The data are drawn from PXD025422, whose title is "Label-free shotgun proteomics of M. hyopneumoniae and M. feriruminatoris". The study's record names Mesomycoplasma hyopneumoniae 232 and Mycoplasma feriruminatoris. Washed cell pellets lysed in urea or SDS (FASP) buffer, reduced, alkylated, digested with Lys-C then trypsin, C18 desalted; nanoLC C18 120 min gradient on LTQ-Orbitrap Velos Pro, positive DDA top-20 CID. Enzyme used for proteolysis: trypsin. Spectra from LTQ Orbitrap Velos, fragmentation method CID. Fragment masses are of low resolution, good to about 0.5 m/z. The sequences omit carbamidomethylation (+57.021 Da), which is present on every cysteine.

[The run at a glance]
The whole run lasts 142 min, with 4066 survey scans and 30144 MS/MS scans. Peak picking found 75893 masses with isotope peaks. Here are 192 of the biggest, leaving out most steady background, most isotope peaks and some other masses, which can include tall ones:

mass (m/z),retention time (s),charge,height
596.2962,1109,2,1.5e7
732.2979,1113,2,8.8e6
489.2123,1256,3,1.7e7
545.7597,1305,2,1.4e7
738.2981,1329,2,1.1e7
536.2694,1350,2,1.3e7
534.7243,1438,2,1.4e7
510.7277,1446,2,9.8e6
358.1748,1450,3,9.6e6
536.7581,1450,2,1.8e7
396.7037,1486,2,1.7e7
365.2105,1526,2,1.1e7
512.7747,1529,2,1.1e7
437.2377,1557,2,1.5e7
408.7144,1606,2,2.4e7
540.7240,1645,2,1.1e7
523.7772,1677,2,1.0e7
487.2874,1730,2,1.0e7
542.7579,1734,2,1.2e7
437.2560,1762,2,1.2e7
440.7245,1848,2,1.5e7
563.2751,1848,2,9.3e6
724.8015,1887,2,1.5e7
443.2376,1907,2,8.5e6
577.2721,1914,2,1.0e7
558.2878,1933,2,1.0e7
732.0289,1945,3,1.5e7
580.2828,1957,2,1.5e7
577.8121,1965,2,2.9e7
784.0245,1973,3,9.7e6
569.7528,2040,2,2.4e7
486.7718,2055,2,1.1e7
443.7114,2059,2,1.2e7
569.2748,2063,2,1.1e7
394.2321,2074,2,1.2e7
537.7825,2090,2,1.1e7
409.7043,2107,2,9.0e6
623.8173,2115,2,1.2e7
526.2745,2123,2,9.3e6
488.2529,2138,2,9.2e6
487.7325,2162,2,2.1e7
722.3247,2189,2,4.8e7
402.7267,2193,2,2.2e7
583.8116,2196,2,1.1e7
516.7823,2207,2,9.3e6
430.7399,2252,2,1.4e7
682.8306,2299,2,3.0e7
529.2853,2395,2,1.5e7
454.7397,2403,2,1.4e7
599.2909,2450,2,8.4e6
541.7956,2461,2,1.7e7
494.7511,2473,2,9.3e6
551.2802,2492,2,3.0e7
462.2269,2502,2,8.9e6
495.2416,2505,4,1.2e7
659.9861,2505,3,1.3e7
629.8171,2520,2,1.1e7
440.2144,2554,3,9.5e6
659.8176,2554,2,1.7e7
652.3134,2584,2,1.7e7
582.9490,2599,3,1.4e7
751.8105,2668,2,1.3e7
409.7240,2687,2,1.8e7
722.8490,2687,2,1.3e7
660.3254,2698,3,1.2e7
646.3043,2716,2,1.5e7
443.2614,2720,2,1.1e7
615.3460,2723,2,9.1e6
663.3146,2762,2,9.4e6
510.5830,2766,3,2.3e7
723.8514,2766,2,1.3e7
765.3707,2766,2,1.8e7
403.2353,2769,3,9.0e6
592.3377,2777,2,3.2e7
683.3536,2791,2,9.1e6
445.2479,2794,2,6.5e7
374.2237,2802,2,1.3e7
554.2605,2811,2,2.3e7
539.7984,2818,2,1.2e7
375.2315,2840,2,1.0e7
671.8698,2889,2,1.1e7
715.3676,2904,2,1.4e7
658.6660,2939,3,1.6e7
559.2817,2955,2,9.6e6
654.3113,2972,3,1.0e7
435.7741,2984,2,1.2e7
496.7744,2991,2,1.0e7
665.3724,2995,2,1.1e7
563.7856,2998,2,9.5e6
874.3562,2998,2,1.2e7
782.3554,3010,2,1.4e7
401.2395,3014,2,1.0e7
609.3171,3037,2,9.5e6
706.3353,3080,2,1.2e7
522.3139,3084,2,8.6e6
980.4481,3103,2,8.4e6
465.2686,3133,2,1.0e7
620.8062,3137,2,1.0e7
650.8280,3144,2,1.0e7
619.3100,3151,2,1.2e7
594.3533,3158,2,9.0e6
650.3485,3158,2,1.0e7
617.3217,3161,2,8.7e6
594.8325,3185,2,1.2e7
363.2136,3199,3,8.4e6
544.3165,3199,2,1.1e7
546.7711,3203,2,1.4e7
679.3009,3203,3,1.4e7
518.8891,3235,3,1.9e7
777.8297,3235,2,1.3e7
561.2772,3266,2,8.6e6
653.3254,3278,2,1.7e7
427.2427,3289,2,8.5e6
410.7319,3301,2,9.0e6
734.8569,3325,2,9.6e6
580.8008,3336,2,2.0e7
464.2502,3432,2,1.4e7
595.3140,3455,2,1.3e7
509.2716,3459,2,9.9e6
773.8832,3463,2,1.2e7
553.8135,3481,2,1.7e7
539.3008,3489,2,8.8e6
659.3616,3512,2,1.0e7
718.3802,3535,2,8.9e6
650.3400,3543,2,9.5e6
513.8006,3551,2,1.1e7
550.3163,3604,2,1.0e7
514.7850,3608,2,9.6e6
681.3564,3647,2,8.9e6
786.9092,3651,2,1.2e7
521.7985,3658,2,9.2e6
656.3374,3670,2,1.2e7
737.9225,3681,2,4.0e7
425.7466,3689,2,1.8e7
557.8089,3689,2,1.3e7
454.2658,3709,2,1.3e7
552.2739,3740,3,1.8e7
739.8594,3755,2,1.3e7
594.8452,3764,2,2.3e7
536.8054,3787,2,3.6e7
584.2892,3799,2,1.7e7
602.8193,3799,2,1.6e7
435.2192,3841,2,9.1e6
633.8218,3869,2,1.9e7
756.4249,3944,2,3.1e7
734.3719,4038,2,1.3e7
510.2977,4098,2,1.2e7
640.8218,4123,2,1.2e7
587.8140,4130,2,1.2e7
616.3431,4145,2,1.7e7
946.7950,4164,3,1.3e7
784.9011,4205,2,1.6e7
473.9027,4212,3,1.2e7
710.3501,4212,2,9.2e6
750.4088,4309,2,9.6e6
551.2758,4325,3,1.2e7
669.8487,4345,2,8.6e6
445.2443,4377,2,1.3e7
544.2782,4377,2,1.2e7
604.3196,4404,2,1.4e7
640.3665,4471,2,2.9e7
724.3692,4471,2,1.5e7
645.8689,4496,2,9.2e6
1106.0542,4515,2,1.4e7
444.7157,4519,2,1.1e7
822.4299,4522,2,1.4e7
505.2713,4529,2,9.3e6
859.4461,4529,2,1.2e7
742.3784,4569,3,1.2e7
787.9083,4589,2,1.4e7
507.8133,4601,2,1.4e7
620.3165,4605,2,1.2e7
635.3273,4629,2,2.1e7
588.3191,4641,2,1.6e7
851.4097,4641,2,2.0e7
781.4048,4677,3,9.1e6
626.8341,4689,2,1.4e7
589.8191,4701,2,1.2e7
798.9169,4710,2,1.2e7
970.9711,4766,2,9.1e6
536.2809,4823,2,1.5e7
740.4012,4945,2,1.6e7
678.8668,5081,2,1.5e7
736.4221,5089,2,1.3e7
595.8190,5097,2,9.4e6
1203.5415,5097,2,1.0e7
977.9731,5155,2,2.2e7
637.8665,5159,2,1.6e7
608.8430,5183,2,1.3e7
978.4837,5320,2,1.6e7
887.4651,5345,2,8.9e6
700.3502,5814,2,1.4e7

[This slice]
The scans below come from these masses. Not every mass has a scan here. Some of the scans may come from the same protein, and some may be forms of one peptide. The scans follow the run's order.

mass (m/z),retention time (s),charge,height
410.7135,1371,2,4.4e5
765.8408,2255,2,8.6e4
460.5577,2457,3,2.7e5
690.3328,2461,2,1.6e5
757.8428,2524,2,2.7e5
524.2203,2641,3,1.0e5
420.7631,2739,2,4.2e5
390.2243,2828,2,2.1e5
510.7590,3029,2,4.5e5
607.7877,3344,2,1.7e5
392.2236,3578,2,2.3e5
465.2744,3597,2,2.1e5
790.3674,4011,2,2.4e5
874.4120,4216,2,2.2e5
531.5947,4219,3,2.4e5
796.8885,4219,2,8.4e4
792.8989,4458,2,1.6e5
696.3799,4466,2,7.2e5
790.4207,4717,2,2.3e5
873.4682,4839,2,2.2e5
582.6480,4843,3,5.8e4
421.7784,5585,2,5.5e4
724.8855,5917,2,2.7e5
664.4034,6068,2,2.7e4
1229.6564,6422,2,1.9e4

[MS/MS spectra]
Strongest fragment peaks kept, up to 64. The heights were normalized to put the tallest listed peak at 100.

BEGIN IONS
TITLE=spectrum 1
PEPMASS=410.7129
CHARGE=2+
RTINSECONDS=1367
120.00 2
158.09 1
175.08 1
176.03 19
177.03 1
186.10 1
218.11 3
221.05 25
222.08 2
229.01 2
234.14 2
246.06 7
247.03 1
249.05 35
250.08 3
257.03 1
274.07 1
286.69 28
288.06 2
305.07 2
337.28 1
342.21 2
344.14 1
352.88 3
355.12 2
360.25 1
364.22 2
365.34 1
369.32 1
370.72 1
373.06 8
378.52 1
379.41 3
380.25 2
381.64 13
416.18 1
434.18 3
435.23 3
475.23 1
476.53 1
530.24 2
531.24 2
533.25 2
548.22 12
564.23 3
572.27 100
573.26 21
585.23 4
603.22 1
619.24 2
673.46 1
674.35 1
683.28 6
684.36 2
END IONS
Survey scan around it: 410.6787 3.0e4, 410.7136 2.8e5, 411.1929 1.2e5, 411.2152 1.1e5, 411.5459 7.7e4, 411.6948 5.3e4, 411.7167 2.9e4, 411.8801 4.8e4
Candidate: FTPQEAK (very likely, 95%)
Source protein: Protein translocase subunit SecF (secD, Q601R2, Mesomycoplasma hyopneumoniae)
Fragment ions: 218.11 [y2]; 221.05 [a2]; 249.05 [b2]; 286.69 [y5²⁺]; 572.27 [y5]; 573.26 [y5 13C]; 585.23 [b5-H2O]

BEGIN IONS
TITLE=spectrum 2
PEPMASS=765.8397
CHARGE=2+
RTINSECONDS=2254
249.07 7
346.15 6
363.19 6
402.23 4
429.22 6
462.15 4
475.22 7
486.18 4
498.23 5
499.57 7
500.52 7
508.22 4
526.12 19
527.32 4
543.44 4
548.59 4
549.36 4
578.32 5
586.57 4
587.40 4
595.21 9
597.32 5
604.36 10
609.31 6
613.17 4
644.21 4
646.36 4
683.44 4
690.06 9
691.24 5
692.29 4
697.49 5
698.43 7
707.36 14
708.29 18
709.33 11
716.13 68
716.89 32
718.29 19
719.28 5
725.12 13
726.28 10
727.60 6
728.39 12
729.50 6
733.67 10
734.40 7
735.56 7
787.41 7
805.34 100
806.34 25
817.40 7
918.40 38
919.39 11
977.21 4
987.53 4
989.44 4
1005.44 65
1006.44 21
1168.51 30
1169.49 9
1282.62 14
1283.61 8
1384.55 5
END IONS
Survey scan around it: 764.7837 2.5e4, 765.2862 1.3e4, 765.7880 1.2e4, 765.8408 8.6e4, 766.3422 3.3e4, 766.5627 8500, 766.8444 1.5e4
Candidate: M(ox)TNYSISNEEAQK (near certain, 99%)
Source protein: Protein translocase subunit SecF (secD, Q601R2, Mesomycoplasma hyopneumoniae)
Fragment ions: 249.07 [b2]; 363.19 [b3]; 475.22 [y4]; 498.23 [a4]; 508.22 [b4-H2O]; 526.12 [b4]; 527.32 [b4 13C]; 595.21 [b5-H2O]; 604.36 [y5]; 613.17 [b5]; 708.29 [b6-H2O]; 718.29 [y6]; 719.28 [y6 13C]; 726.28 [b6]; 787.41 [y7-H2O]; 805.34 [y7]; 806.34 [y7 13C]; 918.40 [y8]; 919.39 [y8 13C]; 987.53 [y9-H2O]; 1005.44 [y9]; 1006.44 [y9 13C]; 1168.51 [y10]; 1169.49 [y10 13C]; 1282.62 [y11]; 1283.61 [y11 13C]; 1384.55 [b12]

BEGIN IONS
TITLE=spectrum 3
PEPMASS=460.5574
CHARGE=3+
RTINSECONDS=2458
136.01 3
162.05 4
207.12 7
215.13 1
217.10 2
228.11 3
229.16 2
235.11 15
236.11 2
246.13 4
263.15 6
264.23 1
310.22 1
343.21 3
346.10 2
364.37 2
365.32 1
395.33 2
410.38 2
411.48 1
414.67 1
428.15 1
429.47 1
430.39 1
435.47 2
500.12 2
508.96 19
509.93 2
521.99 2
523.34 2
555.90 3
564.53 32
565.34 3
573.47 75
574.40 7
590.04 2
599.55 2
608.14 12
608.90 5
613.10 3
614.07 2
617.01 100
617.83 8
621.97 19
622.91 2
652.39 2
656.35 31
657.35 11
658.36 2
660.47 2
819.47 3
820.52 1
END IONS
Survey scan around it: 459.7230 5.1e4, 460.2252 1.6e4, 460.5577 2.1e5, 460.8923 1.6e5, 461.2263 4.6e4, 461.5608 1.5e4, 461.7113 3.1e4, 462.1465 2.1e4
Candidate: FSEINHENVYK (near certain, 99%)
Source protein: Protein translocase subunit SecF (secD, Q601R2, Mesomycoplasma hyopneumoniae)
Fragment ions: 136.01 [immonium Y]; 207.12 [a2]; 235.11 [b2]; 395.33 [y6²⁺]; 508.96 [y8²⁺]; 523.34 [y4]; 564.53 [y9-H2O²⁺]; 573.47 [y9²⁺]; 617.01 [y10²⁺]; 652.39 [y5]

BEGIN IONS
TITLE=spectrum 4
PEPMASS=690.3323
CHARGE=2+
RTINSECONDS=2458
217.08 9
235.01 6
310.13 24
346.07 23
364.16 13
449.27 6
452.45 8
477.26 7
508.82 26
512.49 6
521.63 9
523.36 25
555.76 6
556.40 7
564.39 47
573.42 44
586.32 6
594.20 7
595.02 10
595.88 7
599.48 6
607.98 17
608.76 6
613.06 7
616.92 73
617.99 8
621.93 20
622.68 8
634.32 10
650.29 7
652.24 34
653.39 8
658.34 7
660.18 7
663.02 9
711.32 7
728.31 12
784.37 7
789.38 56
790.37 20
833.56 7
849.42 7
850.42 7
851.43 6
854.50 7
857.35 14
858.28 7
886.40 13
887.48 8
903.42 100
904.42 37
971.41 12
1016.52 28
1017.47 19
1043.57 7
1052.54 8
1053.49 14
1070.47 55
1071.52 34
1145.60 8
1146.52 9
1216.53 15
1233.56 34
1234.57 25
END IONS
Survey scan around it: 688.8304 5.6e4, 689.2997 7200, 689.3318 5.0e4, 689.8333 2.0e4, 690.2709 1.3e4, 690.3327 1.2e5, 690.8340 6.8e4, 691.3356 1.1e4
The same neutral mass as scan 3, at another charge and at about the same time. Recurring here: scan 3's b2, y4, y5, y8²⁺, y9²⁺ and y10²⁺.
Candidate: FSEINHENVYK (near certain, 99%)
Source protein: Protein translocase subunit SecF (secD, Q601R2, Mesomycoplasma hyopneumoniae)
Fragment ions: 217.08 [b2-H2O]; 235.01 [b2]; 310.13 [y2]; 346.07 [b3-H2O]; 364.16 [b3]; 449.27 [a4]; 452.45 [y7²⁺]; 477.26 [b4]; 508.82 [y8²⁺]; 523.36 [y4]; 564.39 [y9-H2O²⁺]; 573.42 [y9²⁺]; 607.98 [y10-H2O²⁺]; 616.92 [y10²⁺]; 634.32 [y5-H2O]; 652.24 [y5]; 653.39 [y5 13C]; 711.32 [b6-NH3]; 728.31 [b6]; 789.38 [y6]; 790.37 [y6 13C]; 857.35 [b7]; 858.28 [b7 13C]; 886.40 [y7-NH3]; 887.48 [y7-NH3 13C]; 903.42 [y7]; 904.42 [y7 13C]; 971.41 [b8]; 1016.52 [y8]; 1017.47 [y8 13C]; 1052.54 [b9-H2O]; 1053.49 [b9-NH3]; 1070.47 [b9]; 1071.52 [b9 13C]; 1145.60 [y9]; 1216.53 [b10-NH3]; 1233.56 [b10]; 1234.57 [b10 13C]

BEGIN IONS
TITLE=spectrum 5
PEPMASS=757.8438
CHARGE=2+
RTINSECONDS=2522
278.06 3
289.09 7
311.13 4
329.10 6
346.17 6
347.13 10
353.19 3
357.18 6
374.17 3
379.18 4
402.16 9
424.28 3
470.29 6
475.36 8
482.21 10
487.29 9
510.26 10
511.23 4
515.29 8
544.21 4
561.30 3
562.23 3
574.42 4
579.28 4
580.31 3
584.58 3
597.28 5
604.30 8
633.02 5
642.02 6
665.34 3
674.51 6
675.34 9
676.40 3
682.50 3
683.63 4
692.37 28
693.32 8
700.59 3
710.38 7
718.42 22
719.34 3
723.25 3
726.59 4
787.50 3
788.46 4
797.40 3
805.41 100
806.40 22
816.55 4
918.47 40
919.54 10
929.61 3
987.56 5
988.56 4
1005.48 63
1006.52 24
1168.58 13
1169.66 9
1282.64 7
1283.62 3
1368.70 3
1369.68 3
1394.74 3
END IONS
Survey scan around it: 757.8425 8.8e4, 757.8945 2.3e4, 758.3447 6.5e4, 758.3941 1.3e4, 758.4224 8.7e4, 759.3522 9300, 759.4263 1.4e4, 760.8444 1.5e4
Against scan 2, this peptide measures about 15.99 Da lighter. Shared peaks include scan 2's y4, y5, y6, y7, y8, y9, y10 and y11. Shifted by that mass: that scan's b3 to 347.13, b4 to 510.26, b5 to 597.28, b6 to 710.38, b12 to 1368.70.
Candidate: MTNYSISNEEAQK (near certain, 99%)
Source protein: Protein translocase subunit SecF (secD, Q601R2, Mesomycoplasma hyopneumoniae)
Fragment ions: 346.17 [y3]; 347.13 [b3]; 475.36 [y4]; 482.21 [a4]; 510.26 [b4]; 511.23 [b4 13C]; 579.28 [b5-H2O]; 597.28 [b5]; 604.30 [y5]; 642.02 [y11²⁺]; 692.37 [b6-H2O or y12²⁺]; 710.38 [b6]; 718.42 [y6]; 719.34 [y6 13C]; 788.46 [y7-NH3]; 797.40 [b7]; 805.41 [y7]; 806.40 [y7 13C]; 918.47 [y8]; 919.54 [y8 13C]; 987.56 [y9-H2O]; 1005.48 [y9]; 1006.52 [y9 13C]; 1168.58 [y10]; 1169.66 [y10 13C]; 1282.64 [y11]; 1283.62 [y11 13C]; 1368.70 [b12]; 1369.68 [b12 13C]

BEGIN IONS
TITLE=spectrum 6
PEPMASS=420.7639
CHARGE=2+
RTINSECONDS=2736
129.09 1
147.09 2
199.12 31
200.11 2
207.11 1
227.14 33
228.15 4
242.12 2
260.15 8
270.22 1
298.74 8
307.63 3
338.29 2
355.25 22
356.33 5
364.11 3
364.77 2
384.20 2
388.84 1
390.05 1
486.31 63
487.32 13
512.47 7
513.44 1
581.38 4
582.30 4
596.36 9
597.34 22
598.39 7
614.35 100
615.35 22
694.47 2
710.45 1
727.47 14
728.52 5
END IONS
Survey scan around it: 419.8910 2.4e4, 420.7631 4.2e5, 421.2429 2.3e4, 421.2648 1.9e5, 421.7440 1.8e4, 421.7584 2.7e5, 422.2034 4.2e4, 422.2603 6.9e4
Candidate: ILQPELK (near certain, 99%)
Source protein: Protein translocase subunit SecF (secD, Q601R2, Mesomycoplasma hyopneumoniae)
Fragment ions: 147.09 [y1]; 199.12 [a2]; 227.14 [b2]; 242.12 [y2-H2O]; 260.15 [y2]; 298.74 [y5-H2O²⁺]; 307.63 [y5²⁺]; 355.25 [b3]; 356.33 [b3 13C]; 486.31 [y4]; 487.32 [y4 13C]; 581.38 [b5]; 596.36 [y5-H2O]; 597.34 [y5-NH3]; 598.39 [y5-NH3 13C]; 614.35 [y5]; 615.35 [y5 13C]; 694.47 [b6]; 727.47 [y6]; 728.52 [y6 13C]

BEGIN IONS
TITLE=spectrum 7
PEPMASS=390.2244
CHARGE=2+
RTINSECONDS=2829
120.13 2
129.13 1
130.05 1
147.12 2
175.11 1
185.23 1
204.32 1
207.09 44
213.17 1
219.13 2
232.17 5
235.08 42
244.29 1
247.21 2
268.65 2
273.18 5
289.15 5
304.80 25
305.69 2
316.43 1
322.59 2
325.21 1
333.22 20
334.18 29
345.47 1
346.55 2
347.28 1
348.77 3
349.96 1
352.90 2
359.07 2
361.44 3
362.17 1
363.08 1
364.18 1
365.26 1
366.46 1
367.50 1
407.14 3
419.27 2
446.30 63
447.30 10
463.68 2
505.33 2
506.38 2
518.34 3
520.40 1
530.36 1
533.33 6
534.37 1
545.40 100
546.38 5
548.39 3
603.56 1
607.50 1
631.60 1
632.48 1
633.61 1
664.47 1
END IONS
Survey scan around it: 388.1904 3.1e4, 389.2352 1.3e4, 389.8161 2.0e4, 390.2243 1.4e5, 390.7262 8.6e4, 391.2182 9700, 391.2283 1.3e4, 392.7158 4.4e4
Candidate: SFVITGR (near certain, 99%)
Source protein: Protein translocase subunit SecF (secD, Q601R2, Mesomycoplasma hyopneumoniae)
Fragment ions: 120.13 [immonium F]; 207.09 [a2]; 232.17 [y2]; 235.08 [b2]; 273.18 [y5²⁺]; 333.22 [y3]; 334.18 [b3]; 446.30 [y4]; 447.30 [b4]; 545.40 [y5]; 546.38 [y5 13C]; 548.39 [b5]

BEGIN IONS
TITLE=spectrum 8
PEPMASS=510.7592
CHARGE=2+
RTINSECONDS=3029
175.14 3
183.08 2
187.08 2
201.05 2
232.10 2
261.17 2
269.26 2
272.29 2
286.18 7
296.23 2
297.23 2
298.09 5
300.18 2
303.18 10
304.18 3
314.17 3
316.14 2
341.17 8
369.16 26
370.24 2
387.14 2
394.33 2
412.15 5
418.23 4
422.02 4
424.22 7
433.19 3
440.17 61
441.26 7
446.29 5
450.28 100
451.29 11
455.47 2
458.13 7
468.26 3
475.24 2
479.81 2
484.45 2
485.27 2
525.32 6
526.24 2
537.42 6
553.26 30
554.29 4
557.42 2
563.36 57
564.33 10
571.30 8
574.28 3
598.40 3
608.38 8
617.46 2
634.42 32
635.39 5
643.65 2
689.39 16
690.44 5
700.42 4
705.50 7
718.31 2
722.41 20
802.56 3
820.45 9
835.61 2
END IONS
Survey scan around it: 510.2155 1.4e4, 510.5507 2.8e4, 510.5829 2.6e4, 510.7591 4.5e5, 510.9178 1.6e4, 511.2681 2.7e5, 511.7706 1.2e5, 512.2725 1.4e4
Candidate: EADAAIFQR (near certain, 99%)
Source protein: Protein translocase subunit SecF (secD, Q601R2, Mesomycoplasma hyopneumoniae)
Fragment ions: 175.14 [y1]; 183.08 [b2-H2O]; 201.05 [b2]; 286.18 [y2-NH3]; 298.09 [b3-H2O]; 303.18 [y2]; 316.14 [b3]; 369.16 [b4-H2O]; 370.24 [b4-H2O 13C]; 387.14 [b4]; 440.17 [b5-H2O]; 441.26 [b5-H2O 13C]; 446.29 [y8²⁺]; 450.28 [y3]; 451.29 [y3 13C]; 458.13 [b5]; 553.26 [b6-H2O]; 554.29 [b6-H2O 13C]; 563.36 [y4]; 564.33 [y4 13C]; 571.30 [b6]; 634.42 [y5]; 635.39 [y5 13C]; 700.42 [b7-H2O]; 705.50 [y6]; 718.31 [b7]; 820.45 [y7]

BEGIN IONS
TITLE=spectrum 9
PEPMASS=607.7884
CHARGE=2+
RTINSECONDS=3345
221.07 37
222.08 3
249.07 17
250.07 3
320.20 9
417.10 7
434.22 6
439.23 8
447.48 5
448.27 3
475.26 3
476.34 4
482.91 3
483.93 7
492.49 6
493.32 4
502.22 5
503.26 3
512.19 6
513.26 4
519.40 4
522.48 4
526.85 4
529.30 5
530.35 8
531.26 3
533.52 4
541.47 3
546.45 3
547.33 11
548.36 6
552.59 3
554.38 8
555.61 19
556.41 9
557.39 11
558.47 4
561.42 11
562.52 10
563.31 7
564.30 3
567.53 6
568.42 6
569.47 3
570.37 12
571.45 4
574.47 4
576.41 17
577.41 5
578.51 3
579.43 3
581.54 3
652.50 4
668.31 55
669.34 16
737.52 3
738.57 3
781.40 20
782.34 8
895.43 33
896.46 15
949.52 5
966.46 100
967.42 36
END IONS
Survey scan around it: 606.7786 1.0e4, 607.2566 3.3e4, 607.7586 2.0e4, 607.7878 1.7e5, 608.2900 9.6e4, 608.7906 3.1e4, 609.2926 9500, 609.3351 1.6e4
Candidate: TFANINDYEK (near certain, 99%)
Source protein: Protein translocase subunit SecF (secD, Q601R2, Mesomycoplasma hyopneumoniae)
Fragment ions: 221.07 [a2]; 249.07 [b2]; 320.20 [b3]; 434.22 [b4]; 439.23 [y3]; 529.30 [b5-H2O]; 530.35 [b5-NH3]; 531.26 [b5-NH3 13C]; 547.33 [b5]; 554.38 [y4]; 557.39 [y9²⁺]; 668.31 [y5]; 669.34 [y5 13C]; 781.40 [y6]; 782.34 [y6 13C]; 895.43 [y7]; 896.46 [y7 13C]; 949.52 [y8-NH3]; 966.46 [y8]; 967.42 [y8 13C]

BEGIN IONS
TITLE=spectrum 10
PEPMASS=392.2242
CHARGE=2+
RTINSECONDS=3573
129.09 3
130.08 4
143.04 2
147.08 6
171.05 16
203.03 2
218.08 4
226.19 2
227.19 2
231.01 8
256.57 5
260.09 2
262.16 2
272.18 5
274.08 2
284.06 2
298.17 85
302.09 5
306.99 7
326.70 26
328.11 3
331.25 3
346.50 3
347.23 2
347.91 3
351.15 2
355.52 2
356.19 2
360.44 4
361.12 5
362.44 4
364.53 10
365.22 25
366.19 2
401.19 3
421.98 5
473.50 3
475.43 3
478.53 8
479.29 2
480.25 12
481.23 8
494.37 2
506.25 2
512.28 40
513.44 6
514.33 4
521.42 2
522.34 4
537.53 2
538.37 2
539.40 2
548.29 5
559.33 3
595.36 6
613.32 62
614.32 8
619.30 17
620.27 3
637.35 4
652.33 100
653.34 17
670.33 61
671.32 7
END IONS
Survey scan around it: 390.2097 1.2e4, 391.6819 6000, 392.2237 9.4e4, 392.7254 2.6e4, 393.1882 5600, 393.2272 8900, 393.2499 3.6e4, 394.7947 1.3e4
Candidate: LGTFFAK (very likely, 95%)
Source protein: Protein translocase subunit SecF (secD, Q601R2, Mesomycoplasma hyopneumoniae)
Fragment ions: 129.09 [y1-H2O]; 130.08 [y1-NH3]; 143.04 [a2]; 147.08 [y1]; 171.05 [b2]; 218.08 [y2]; 272.18 [b3]; 298.17 [y5-H2O²⁺]; 326.70 [y6-H2O²⁺]; 347.23 [y3-H2O]; 365.22 [y3]; 366.19 [y3 13C]; 401.19 [b4-H2O]; 512.28 [y4]; 513.44 [y4 13C]; 548.29 [b5-H2O]; 595.36 [y5-H2O]; 613.32 [y5]; 614.32 [y5 13C]; 619.30 [b6-H2O]; 620.27 [b6-H2O 13C]; 637.35 [b6]; 670.33 [y6]; 671.32 [y6 13C]

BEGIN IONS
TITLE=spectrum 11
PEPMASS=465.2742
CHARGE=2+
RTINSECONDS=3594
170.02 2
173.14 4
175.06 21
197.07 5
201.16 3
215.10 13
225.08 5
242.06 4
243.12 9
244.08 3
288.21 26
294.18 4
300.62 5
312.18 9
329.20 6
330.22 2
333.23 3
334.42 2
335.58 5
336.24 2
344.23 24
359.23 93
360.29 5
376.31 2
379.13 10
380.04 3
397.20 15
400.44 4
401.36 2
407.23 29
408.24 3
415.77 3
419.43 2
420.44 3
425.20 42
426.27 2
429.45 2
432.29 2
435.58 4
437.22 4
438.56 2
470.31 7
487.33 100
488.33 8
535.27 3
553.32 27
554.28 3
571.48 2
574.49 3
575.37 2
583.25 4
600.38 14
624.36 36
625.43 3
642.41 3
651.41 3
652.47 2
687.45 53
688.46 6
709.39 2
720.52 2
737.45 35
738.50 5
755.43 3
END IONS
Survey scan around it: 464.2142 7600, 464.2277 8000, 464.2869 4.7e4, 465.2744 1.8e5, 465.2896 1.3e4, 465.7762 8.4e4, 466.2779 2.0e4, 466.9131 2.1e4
Candidate: EISLQAIR (near certain, 98%)
Source protein: Protein translocase subunit SecF (secD, Q601R2, Mesomycoplasma hyopneumoniae)
Fragment ions: 175.06 [y1]; 215.10 [a2]; 225.08 [b2-H2O]; 243.12 [b2]; 288.21 [y2]; 312.18 [b3-H2O]; 344.23 [y6²⁺]; 359.23 [y3]; 360.29 [y3 13C]; 425.20 [b4-H2O]; 470.31 [y4-NH3]; 487.33 [y4]; 488.33 [y4 13C]; 553.32 [b5-H2O]; 600.38 [y5]; 624.36 [b6-H2O]; 642.41 [b6]; 687.45 [y6]; 688.46 [y6 13C]; 737.45 [b7-H2O]; 755.43 [b7]

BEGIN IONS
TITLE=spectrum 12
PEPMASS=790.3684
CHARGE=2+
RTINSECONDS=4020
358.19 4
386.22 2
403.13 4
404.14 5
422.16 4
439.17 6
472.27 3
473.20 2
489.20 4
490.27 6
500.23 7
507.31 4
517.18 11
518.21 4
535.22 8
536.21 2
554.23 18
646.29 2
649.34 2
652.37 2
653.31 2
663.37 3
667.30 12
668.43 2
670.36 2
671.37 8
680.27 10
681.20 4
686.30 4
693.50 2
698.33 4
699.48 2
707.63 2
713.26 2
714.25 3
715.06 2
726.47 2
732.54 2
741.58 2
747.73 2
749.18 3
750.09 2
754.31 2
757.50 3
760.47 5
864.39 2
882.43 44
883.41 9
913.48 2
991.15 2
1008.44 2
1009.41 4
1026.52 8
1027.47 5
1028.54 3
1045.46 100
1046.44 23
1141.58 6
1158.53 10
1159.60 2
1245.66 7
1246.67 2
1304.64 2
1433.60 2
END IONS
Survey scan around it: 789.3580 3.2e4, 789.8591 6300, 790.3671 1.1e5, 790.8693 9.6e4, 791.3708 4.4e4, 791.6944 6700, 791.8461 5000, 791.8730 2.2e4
Candidate: GYNSIYSQIDYEK (near certain, 99%)
Source protein: Protein translocase subunit SecF (secD, Q601R2, Mesomycoplasma hyopneumoniae)
Fragment ions: 404.14 [b4-H2O]; 439.17 [y3]; 507.31 [a5]; 517.18 [b5-H2O]; 535.22 [b5]; 554.23 [y4]; 667.30 [y5]; 668.43 [y5 13C]; 680.27 [b6-H2O or y11²⁺]; 698.33 [b6]; 699.48 [b6 13C]; 864.39 [y7-H2O]; 882.43 [y7]; 883.41 [y7 13C]; 913.48 [b8]; 1008.44 [b9-H2O]; 1009.41 [b9-NH3]; 1026.52 [b9]; 1045.46 [y8]; 1046.44 [y8 13C]; 1158.53 [y9]; 1159.60 [y9 13C]; 1245.66 [y10]; 1246.67 [y10 13C]; 1304.64 [b11]; 1433.60 [b12]

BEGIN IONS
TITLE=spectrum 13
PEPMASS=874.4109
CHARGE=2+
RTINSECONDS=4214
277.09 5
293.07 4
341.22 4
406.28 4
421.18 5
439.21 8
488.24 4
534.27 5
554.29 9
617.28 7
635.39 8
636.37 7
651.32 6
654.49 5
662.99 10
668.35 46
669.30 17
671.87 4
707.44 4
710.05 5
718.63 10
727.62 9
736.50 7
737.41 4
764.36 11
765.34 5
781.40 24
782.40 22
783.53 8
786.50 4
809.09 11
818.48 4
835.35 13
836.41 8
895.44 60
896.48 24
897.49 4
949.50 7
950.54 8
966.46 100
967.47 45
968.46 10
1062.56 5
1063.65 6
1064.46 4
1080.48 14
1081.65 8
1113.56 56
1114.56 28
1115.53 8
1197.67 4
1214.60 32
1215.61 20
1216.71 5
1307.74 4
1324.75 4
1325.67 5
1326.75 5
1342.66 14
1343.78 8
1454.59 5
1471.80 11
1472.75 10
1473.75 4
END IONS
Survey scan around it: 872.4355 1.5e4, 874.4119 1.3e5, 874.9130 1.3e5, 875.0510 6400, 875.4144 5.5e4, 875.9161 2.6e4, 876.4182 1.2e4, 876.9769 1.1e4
Relative to scan 9, this peptide measures about 533.24 Da heavier. Recurring here: that scan's y3, y4, y5, y6, y7 and y8. Moved by the same mass: scan 9's b2 to 782.40 (b6 here), b5 to 1080.48 (b9 here).
Candidate: IYEQTFANINDYEK (near certain, 99%)
Source protein: Protein translocase subunit SecF (secD, Q601R2, Mesomycoplasma hyopneumoniae)
Fragment ions: 277.09 [b2]; 406.28 [b3]; 421.18 [y3-H2O]; 439.21 [y3]; 534.27 [b4]; 554.29 [y4]; 617.28 [b5-H2O]; 635.39 [b5]; 651.32 [y5-NH3]; 662.99 [y11-H2O²⁺]; 668.35 [y5]; 669.30 [y5 13C]; 671.87 [y11²⁺]; 736.50 [y12²⁺]; 764.36 [b6-H2O or y6-NH3]; 781.40 [y6]; 782.40 [b6]; 783.53 [b6 13C]; 809.09 [y13-H2O²⁺]; 835.35 [b7-H2O]; 895.44 [y7]; 896.48 [y7 13C]; 950.54 [b8-NH3]; 966.46 [y8]; 1062.56 [b9-H2O]; 1063.65 [b9-NH3]; 1064.46 [b9-NH3 13C]; 1080.48 [b9]; 1081.65 [b9 13C]; 1113.56 [y9]; 1114.56 [y9 13C]; 1214.60 [y10]; 1215.61 [y10 13C]; 1324.75 [y11-H2O]; 1325.67 [y11-NH3]; 1326.75 [y11-NH3 13C]; 1342.66 [y11]; 1343.78 [y11 13C]; 1471.80 [y12]

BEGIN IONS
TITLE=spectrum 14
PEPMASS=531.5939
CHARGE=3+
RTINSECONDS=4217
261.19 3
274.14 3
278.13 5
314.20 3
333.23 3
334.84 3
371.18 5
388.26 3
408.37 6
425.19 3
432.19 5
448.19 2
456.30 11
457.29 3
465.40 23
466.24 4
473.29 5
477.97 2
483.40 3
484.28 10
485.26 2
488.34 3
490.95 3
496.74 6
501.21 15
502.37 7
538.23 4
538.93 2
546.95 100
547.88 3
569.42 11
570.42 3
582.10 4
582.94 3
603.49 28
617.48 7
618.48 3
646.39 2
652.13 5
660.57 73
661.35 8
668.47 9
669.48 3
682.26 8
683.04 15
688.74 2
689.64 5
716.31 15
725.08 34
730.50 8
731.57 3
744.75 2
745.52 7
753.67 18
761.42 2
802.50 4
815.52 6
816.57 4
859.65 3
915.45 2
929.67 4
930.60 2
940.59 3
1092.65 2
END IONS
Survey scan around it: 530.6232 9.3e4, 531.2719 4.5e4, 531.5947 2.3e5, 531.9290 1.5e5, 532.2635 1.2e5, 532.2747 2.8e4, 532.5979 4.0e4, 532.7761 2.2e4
Candidate: SGENIYNFVHVGEK (near certain, 99%)
Source protein: Protein translocase subunit SecF (secD, Q601R2, Mesomycoplasma hyopneumoniae)
Fragment ions: 274.14 [b3]; 333.23 [y3]; 371.18 [b4-NH3]; 388.26 [b4]; 408.37 [y7²⁺]; 432.19 [y4]; 456.30 [y8-H2O²⁺]; 465.40 [y8²⁺]; 484.28 [b5-NH3]; 485.26 [b5-NH3 13C]; 501.21 [b5]; 502.37 [b5 13C]; 546.95 [y9²⁺]; 569.42 [y5]; 570.42 [y5 13C]; 603.49 [y10²⁺]; 646.39 [b6-H2O]; 660.57 [y11²⁺]; 668.47 [y6]; 669.48 [y6 13C]; 716.31 [y12-H2O²⁺ or y12-NH3²⁺]; 725.08 [y12²⁺]; 753.67 [y13²⁺]; 815.52 [y7]; 816.57 [y7 13C]; 929.67 [y8]; 930.60 [y8 13C]; 1092.65 [y9]

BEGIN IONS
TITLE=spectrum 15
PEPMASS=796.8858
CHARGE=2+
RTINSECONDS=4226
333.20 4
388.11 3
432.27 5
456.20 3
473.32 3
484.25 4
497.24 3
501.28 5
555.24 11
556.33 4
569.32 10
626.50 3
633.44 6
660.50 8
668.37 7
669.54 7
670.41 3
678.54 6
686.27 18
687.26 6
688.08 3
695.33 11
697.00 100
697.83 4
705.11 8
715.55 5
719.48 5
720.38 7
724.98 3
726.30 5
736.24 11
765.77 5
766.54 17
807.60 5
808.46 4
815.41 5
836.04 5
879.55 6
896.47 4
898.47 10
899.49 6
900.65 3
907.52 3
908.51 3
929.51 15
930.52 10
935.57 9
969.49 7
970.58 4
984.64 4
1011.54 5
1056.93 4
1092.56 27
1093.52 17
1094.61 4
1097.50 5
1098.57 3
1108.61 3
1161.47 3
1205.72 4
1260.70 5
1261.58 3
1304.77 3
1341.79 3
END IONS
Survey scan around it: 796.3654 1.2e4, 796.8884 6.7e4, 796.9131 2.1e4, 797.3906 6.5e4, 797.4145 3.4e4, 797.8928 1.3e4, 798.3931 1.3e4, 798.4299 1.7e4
The same neutral mass as scan 14, at another charge and at about the same time. Shared peaks include that scan's y3, y4, y5, y6, y7, y8, y9 and y11²⁺.
Candidate: SGENIYNFVHVGEK (near certain, 99%)
Source protein: Protein translocase subunit SecF (secD, Q601R2, Mesomycoplasma hyopneumoniae)
Fragment ions: 333.20 [y3]; 388.11 [b4]; 432.27 [y4]; 473.32 [a5]; 484.25 [b5-NH3]; 501.28 [b5]; 569.32 [y5]; 660.50 [y11²⁺]; 668.37 [y6]; 815.41 [y7]; 907.52 [b8-H2O]; 929.51 [y8]; 930.52 [y8 13C]; 1092.56 [y9]; 1093.52 [y9 13C]; 1161.47 [b10]; 1205.72 [y10]; 1260.70 [b11]; 1261.58 [b11 13C]

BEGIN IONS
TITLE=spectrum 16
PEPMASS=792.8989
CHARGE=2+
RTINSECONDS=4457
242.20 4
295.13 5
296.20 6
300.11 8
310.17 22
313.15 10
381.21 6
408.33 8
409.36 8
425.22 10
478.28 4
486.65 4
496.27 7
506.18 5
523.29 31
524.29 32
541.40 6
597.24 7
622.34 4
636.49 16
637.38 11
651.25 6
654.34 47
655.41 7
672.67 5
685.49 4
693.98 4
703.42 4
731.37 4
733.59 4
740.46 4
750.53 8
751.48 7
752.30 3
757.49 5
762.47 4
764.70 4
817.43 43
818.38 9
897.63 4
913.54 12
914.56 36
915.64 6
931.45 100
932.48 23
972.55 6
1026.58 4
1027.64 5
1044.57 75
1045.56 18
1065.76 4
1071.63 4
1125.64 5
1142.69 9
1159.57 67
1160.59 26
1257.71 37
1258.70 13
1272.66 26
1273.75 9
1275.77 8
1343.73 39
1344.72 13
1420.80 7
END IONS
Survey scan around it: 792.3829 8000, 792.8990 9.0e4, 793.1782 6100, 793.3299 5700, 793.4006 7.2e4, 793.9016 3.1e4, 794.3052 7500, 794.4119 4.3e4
Candidate: QLALDINYGTADYK (near certain, 99%)
Source protein: Protein translocase subunit SecF (secD, Q601R2, Mesomycoplasma hyopneumoniae)
Fragment ions: 242.20 [b2]; 295.13 [b3-H2O]; 296.20 [b3-NH3]; 310.17 [y2]; 313.15 [b3]; 408.33 [b4-H2O]; 425.22 [y3]; 478.28 [y4-H2O]; 496.27 [y4]; 524.29 [b5-NH3]; 541.40 [b5]; 597.24 [y5]; 636.49 [b6-H2O]; 654.34 [y6]; 655.41 [y6 13C]; 740.46 [a7]; 750.53 [b7-H2O]; 817.43 [y7]; 818.38 [y7 13C]; 913.54 [b8-H2O]; 931.45 [y8]; 932.48 [y8 13C]; 1026.58 [y9-H2O]; 1044.57 [y9]; 1045.56 [y9 13C]; 1071.63 [b10-H2O]; 1142.69 [b11-H2O]; 1159.57 [y10]; 1257.71 [b12-H2O]; 1258.70 [b12-H2O 13C]; 1272.66 [y11]; 1273.75 [y11 13C]; 1275.77 [b12]; 1343.73 [y12]; 1344.72 [y12 13C]; 1420.80 [b13-H2O]

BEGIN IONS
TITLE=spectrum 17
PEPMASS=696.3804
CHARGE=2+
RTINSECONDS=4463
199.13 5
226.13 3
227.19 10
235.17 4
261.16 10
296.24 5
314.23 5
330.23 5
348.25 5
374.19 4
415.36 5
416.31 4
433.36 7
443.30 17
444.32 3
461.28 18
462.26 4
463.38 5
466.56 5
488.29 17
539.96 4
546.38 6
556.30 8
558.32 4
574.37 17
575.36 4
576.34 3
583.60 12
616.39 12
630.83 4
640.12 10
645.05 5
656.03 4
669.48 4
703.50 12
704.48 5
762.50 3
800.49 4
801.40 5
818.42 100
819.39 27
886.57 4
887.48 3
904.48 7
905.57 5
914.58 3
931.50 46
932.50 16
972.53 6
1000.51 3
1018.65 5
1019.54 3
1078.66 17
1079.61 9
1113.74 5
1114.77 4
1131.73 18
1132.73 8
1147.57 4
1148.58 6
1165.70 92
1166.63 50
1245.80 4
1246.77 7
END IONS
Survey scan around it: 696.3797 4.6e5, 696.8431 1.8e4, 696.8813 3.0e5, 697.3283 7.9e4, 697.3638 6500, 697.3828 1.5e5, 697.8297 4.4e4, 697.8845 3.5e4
Candidate: IISFLDSQNINK (near certain, 99%)
Source protein: Protein translocase subunit SecF (secD, Q601R2, Mesomycoplasma hyopneumoniae)
Fragment ions: 199.13 [a2]; 227.19 [b2]; 261.16 [y2]; 296.24 [b3-H2O]; 314.23 [b3]; 374.19 [y3]; 433.36 [a4]; 443.30 [b4-H2O]; 444.32 [b4-H2O 13C]; 461.28 [b4]; 462.26 [b4 13C]; 488.29 [y4]; 539.96 [y9²⁺]; 546.38 [a5]; 556.30 [b5-H2O]; 574.37 [b5]; 575.36 [b5 13C]; 583.60 [y10²⁺]; 616.39 [y5]; 640.12 [y11²⁺]; 703.50 [y6]; 704.48 [y6 13C]; 800.49 [y7-H2O]; 801.40 [y7-NH3]; 818.42 [y7]; 819.39 [y7 13C]; 886.57 [b8-H2O]; 904.48 [b8]; 931.50 [y8]; 932.50 [y8 13C]; 1000.51 [b9-H2O]; 1018.65 [b9]; 1019.54 [b9 13C]; 1078.66 [y9]; 1079.61 [y9 13C]; 1113.74 [b10-H2O]; 1114.77 [b10-H2O 13C]; 1131.73 [b10]; 1132.73 [b10 13C]; 1147.57 [y10-H2O]; 1148.58 [y10-NH3]; 1165.70 [y10]; 1166.63 [y10 13C]; 1245.80 [b11]

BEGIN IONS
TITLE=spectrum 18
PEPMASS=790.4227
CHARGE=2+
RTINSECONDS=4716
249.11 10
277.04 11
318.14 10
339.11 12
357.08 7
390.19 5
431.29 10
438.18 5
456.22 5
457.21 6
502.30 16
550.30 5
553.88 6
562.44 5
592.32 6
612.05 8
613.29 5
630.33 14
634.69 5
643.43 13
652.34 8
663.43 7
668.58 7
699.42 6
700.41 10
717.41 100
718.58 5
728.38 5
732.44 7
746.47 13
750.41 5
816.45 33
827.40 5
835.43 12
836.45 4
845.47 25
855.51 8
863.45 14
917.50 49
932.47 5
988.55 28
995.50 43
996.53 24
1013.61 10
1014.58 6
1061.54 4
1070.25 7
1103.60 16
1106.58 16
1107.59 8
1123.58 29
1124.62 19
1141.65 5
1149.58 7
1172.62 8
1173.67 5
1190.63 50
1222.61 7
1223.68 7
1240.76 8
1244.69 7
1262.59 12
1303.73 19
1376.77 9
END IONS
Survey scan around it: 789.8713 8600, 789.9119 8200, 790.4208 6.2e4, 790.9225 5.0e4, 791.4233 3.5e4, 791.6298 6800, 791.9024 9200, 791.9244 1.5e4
Candidate: YLISDATVSQALNGK (near certain, 99%)
Source protein: Protein translocase subunit SecF (secD, Q601R2, Mesomycoplasma hyopneumoniae)
Fragment ions: 249.11 [a2]; 277.04 [b2]; 318.14 [y3]; 390.19 [b3]; 431.29 [y4]; 502.30 [y5]; 592.32 [b5]; 630.33 [y6]; 643.43 [y13-H2O²⁺]; 652.34 [y13²⁺]; 663.43 [b6]; 699.42 [y7-H2O]; 700.41 [y7-NH3]; 717.41 [y7]; 718.58 [y7 13C]; 746.47 [b7-H2O]; 816.45 [y8]; 835.43 [a8]; 845.47 [b8-H2O]; 863.45 [b8]; 917.50 [y9]; 932.47 [b9-H2O]; 988.55 [y10]; 1061.54 [b10-NH3]; 1103.60 [y11]; 1149.58 [b11]; 1172.62 [y12-H2O]; 1190.63 [y12]; 1244.69 [b12-H2O]; 1262.59 [b12]; 1303.73 [y13]; 1376.77 [b13]

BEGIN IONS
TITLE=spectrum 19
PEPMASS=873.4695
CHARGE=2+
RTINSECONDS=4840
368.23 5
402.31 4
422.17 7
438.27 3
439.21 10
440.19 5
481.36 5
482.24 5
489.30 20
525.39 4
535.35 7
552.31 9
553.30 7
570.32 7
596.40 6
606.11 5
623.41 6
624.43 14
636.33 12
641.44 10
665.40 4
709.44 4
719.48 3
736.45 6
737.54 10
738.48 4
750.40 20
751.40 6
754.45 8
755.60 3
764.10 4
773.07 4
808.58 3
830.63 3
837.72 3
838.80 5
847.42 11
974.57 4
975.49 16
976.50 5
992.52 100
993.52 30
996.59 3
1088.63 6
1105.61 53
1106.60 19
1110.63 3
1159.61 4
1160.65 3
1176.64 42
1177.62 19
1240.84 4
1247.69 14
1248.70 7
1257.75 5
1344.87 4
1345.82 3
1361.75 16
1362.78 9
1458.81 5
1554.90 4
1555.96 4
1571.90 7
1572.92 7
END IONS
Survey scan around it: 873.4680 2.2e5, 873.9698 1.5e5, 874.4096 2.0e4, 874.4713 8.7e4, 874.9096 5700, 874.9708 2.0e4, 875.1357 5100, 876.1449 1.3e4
Candidate: IASLNAAIQNNFSNIR (near certain, 99%)
Source protein: Protein translocase subunit SecF (secD, Q601R2, Mesomycoplasma hyopneumoniae)
Fragment ions: 368.23 [b4-NH3]; 402.31 [y3]; 481.36 [b5-H2O]; 482.24 [b5-NH3]; 489.30 [y4]; 552.31 [b6-H2O]; 570.32 [b6]; 623.41 [b7-H2O]; 624.43 [b7-NH3 or y11²⁺]; 636.33 [y5]; 641.44 [b7]; 736.45 [b8-H2O]; 737.54 [b8-NH3]; 738.48 [b8-NH3 13C]; 750.40 [y6]; 751.40 [y6 13C]; 754.45 [b8]; 755.60 [b8 13C]; 847.42 [y7-NH3]; 974.57 [y8-H2O]; 975.49 [y8-NH3]; 976.50 [y8-NH3 13C]; 992.52 [y8]; 993.52 [y8 13C]; 996.59 [b10]; 1088.63 [y9-NH3]; 1105.61 [y9]; 1106.60 [y9 13C]; 1110.63 [b11]; 1159.61 [y10-NH3]; 1160.65 [y10-NH3 13C]; 1176.64 [y10]; 1177.62 [y10 13C]; 1247.69 [y11]; 1248.70 [y11 13C]; 1257.75 [b12]; 1361.75 [y12]; 1362.78 [y12 13C]; 1458.81 [b14]; 1554.90 [b15-NH3]; 1555.96 [b15-NH3 13C]; 1571.90 [b15]; 1572.92 [b15 13C]

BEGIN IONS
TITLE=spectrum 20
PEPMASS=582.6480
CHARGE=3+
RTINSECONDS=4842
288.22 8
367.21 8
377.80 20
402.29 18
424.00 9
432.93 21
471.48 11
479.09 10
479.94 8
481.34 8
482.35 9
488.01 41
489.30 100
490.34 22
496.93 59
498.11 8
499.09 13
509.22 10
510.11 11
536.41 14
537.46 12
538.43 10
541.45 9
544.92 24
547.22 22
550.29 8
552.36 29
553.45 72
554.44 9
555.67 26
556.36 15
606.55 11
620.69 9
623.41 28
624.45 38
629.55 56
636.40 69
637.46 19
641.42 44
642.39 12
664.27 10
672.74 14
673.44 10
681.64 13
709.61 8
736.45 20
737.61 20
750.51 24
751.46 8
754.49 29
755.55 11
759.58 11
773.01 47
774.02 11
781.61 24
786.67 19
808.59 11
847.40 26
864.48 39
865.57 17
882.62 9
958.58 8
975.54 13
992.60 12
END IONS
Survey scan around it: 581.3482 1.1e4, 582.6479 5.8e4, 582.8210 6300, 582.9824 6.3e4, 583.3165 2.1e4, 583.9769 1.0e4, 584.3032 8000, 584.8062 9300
The same neutral mass as scan 19, in a different charge state and at about the same time. Recurring here: scan 19's b7, b8, y3, y4, y5, y6 and y8.
Candidate: IASLNAAIQNNFSNIR (near certain, 99%)
Source protein: Protein translocase subunit SecF (secD, Q601R2, Mesomycoplasma hyopneumoniae)
Fragment ions: 288.22 [y2]; 367.21 [b4-H2O]; 377.80 [b8²⁺]; 402.29 [y3]; 432.93 [y7²⁺ or b9-H2O²⁺]; 481.34 [b5-H2O]; 482.35 [b5-NH3]; 489.30 [y4]; 490.34 [y4 13C]; 496.93 [y8²⁺]; 499.09 [b10²⁺]; 552.36 [b6-H2O]; 553.45 [y9²⁺]; 623.41 [b7-H2O]; 624.45 [y11²⁺]; 629.55 [b12²⁺]; 636.40 [y5]; 637.46 [y5 13C]; 641.42 [b7]; 642.39 [b7 13C]; 681.64 [y12²⁺]; 736.45 [b8-H2O]; 750.51 [y6]; 751.46 [y6 13C]; 754.49 [b8]; 755.55 [b8 13C]; 781.61 [y14²⁺]; 786.67 [b15²⁺]; 847.40 [y7-NH3]; 864.48 [y7]; 865.57 [y7 13C]; 882.62 [b9]; 992.60 [y8]

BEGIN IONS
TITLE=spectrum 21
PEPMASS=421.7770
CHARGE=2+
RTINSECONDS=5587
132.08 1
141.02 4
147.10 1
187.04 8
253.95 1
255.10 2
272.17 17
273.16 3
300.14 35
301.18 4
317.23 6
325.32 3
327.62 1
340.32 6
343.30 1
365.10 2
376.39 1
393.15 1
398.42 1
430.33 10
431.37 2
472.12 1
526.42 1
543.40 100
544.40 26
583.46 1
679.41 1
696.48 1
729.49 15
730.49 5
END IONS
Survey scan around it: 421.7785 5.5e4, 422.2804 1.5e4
Candidate: LWLLGIK (very likely, 95%)
Source protein: Protein translocase subunit SecF (secD, Q601R2, Mesomycoplasma hyopneumoniae)
Fragment ions: 147.10 [y1]; 272.17 [a2]; 300.14 [b2]; 317.23 [y3]; 430.33 [y4]; 431.37 [y4 13C]; 543.40 [y5]; 544.40 [y5 13C]; 696.48 [b6]; 729.49 [y6]; 730.49 [y6 13C]

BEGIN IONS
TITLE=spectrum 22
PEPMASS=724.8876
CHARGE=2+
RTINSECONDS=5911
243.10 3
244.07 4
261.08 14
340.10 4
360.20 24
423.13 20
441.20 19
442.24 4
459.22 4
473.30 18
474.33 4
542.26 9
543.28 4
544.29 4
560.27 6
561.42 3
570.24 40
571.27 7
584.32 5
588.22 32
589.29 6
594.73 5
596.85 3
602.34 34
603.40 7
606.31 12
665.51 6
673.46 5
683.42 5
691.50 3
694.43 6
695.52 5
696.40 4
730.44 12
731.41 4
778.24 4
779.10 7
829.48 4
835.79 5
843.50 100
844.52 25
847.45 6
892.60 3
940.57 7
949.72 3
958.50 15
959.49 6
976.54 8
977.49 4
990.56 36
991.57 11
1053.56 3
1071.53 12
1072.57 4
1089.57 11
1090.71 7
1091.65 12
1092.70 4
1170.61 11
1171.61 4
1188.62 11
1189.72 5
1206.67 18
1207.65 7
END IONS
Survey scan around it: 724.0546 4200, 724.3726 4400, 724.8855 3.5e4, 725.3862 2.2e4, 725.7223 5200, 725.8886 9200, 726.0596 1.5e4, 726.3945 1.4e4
Candidate: ELDTFIQEIVNK (near certain, 99%)
Source protein: Protein translocase subunit SecF (secD, Q601R2, Mesomycoplasma hyopneumoniae)
Fragment ions: 243.10 [b2]; 244.07 [y2-NH3]; 261.08 [y2]; 340.10 [b3-H2O]; 360.20 [y3]; 441.20 [b4-H2O]; 459.22 [b4]; 473.30 [y4]; 474.33 [y4 13C]; 584.32 [y5-H2O]; 588.22 [b5-H2O]; 602.34 [y5]; 603.40 [y5 13C]; 606.31 [b5]; 730.44 [y6]; 731.41 [y6 13C]; 829.48 [b7-H2O]; 843.50 [y7]; 844.52 [y7 13C]; 847.45 [b7]; 958.50 [b8-H2O]; 976.54 [b8]; 977.49 [b8 13C]; 990.56 [y8]; 991.57 [y8 13C]; 1071.53 [b9-H2O]; 1089.57 [b9]; 1090.71 [b9 13C]; 1091.65 [y9]; 1092.70 [y9 13C]; 1170.61 [b10-H2O]; 1188.62 [b10]; 1189.72 [b10 13C]; 1206.67 [y10]; 1207.65 [y10 13C]

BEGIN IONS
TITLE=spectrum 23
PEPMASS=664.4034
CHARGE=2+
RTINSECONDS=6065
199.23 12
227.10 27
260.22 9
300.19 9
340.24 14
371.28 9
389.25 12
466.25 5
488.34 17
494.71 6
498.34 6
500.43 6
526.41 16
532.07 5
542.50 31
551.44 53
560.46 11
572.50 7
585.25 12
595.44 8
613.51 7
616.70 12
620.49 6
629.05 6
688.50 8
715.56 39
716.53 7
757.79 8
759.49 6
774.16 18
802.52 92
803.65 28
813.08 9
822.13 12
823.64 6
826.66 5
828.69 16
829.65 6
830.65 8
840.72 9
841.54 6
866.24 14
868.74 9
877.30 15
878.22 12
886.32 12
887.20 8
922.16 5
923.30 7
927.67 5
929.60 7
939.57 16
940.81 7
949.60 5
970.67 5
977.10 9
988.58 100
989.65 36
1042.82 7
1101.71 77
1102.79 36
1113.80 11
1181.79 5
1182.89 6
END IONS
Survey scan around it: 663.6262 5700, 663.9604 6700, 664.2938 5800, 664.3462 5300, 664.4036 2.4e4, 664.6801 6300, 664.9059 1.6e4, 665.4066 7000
Candidate: ILIWSNIVELK (near certain, 99%)
Source protein: Protein translocase subunit SecF (secD, Q601R2, Mesomycoplasma hyopneumoniae)
Fragment ions: 199.23 [a2]; 227.10 [b2]; 260.22 [y2]; 340.24 [b3]; 371.28 [y3-H2O]; 389.25 [y3]; 488.34 [y4]; 494.71 [y8²⁺]; 498.34 [a4]; 526.41 [b4]; 542.50 [y9-H2O²⁺]; 551.44 [y9²⁺]; 595.44 [b5-H2O]; 613.51 [b5]; 715.56 [y6]; 716.53 [y6 13C]; 802.52 [y7]; 803.65 [y7 13C]; 823.64 [b7-NH3]; 939.57 [b8]; 970.67 [y8-H2O]; 988.58 [y8]; 989.65 [y8 13C]; 1101.71 [y9]; 1102.79 [y9 13C]; 1181.79 [b10]

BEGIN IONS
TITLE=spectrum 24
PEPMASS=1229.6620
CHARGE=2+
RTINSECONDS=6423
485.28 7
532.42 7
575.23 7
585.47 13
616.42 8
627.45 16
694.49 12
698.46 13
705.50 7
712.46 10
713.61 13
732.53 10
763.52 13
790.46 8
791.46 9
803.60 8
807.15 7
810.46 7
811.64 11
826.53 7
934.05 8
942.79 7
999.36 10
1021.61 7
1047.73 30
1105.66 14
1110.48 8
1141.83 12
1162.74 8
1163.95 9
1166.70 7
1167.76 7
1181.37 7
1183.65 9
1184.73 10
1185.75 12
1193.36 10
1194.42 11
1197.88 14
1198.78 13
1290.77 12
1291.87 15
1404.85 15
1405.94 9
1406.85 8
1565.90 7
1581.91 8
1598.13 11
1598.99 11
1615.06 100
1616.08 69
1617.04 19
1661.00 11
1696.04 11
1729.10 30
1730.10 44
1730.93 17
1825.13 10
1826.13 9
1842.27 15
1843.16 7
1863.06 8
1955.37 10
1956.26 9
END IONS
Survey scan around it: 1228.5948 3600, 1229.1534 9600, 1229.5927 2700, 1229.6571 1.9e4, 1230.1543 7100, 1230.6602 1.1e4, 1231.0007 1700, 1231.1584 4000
Candidate: SNSTILLNPLNENGNIFNLEIK via the M+1 peak (toss-up, 60%); SNSTILLNPLNEN(deam)GNIFNLEIK (long shot, 25%)
The 1 Da shift has two readings: isotope or deamidation.
Source protein: Protein translocase subunit SecF (secD, Q601R2, Mesomycoplasma hyopneumoniae)
Fragment ions (top candidate): 616.42 [y5 or b6]; 712.46 [b7-NH3]; 763.52 [y6]; 826.53 [b8-NH3]; 1047.73 [y9]; 1185.75 [y21²⁺]; 1290.77 [y11]; 1404.85 [y12]; 1405.94 [y12 13C]; 1581.91 [b15]; 1615.06 [y14]; 1616.08 [y14 13C]; 1729.10 [y15]; 1825.13 [b17-NH3 or y16-NH3]; 1842.27 [y16 or b17]; 1955.37 [y17]

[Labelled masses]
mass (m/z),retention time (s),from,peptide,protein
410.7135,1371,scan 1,FTPQEAK,secD
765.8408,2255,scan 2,M(ox)TNYSISNEEAQK,secD
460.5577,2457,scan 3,FSEINHENVYK,secD
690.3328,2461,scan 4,FSEINHENVYK,secD
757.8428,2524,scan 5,MTNYSISNEEAQK,secD
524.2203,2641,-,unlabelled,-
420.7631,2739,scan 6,ILQPELK,secD
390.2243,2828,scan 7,SFVITGR,secD
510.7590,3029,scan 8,EADAAIFQR,secD
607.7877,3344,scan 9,TFANINDYEK,secD
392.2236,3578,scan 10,LGTFFAK,secD
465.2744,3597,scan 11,EISLQAIR,secD
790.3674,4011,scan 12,GYNSIYSQIDYEK,secD
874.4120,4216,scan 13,IYEQTFANINDYEK,secD
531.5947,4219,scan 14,SGENIYNFVHVGEK,secD
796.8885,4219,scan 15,SGENIYNFVHVGEK,secD
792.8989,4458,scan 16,QLALDINYGTADYK,secD
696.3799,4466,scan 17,IISFLDSQNINK,secD
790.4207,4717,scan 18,YLISDATVSQALNGK,secD
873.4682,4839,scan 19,IASLNAAIQNNFSNIR,secD
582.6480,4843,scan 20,IASLNAAIQNNFSNIR,secD
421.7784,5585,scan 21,LWLLGIK,secD
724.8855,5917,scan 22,ELDTFIQEIVNK,secD
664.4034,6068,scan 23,ILIWSNIVELK,secD
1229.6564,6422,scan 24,SNSTILLNPLNENGNIFNLEIK via the M+1 peak (uncertain),secD

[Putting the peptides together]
- Scans 1, 2, 3, 4, 5, 6, 7, 8, 9, 10, 11, 12, 13, 14, 15, 16, 17, 18, 19, 20, 21, 22, 23 and 24: 20 peptides of Protein translocase subunit SecF (secD, Q601R2, Mesomycoplasma hyopneumoniae). These scans cover residues 3-9, 76-84, 116-127, 213-223, 237-250, 261-267, 276-318, 502-508, 518-530, 596-629, 638-666, 750-760, 766-773 and 852-865 of its 865 residues.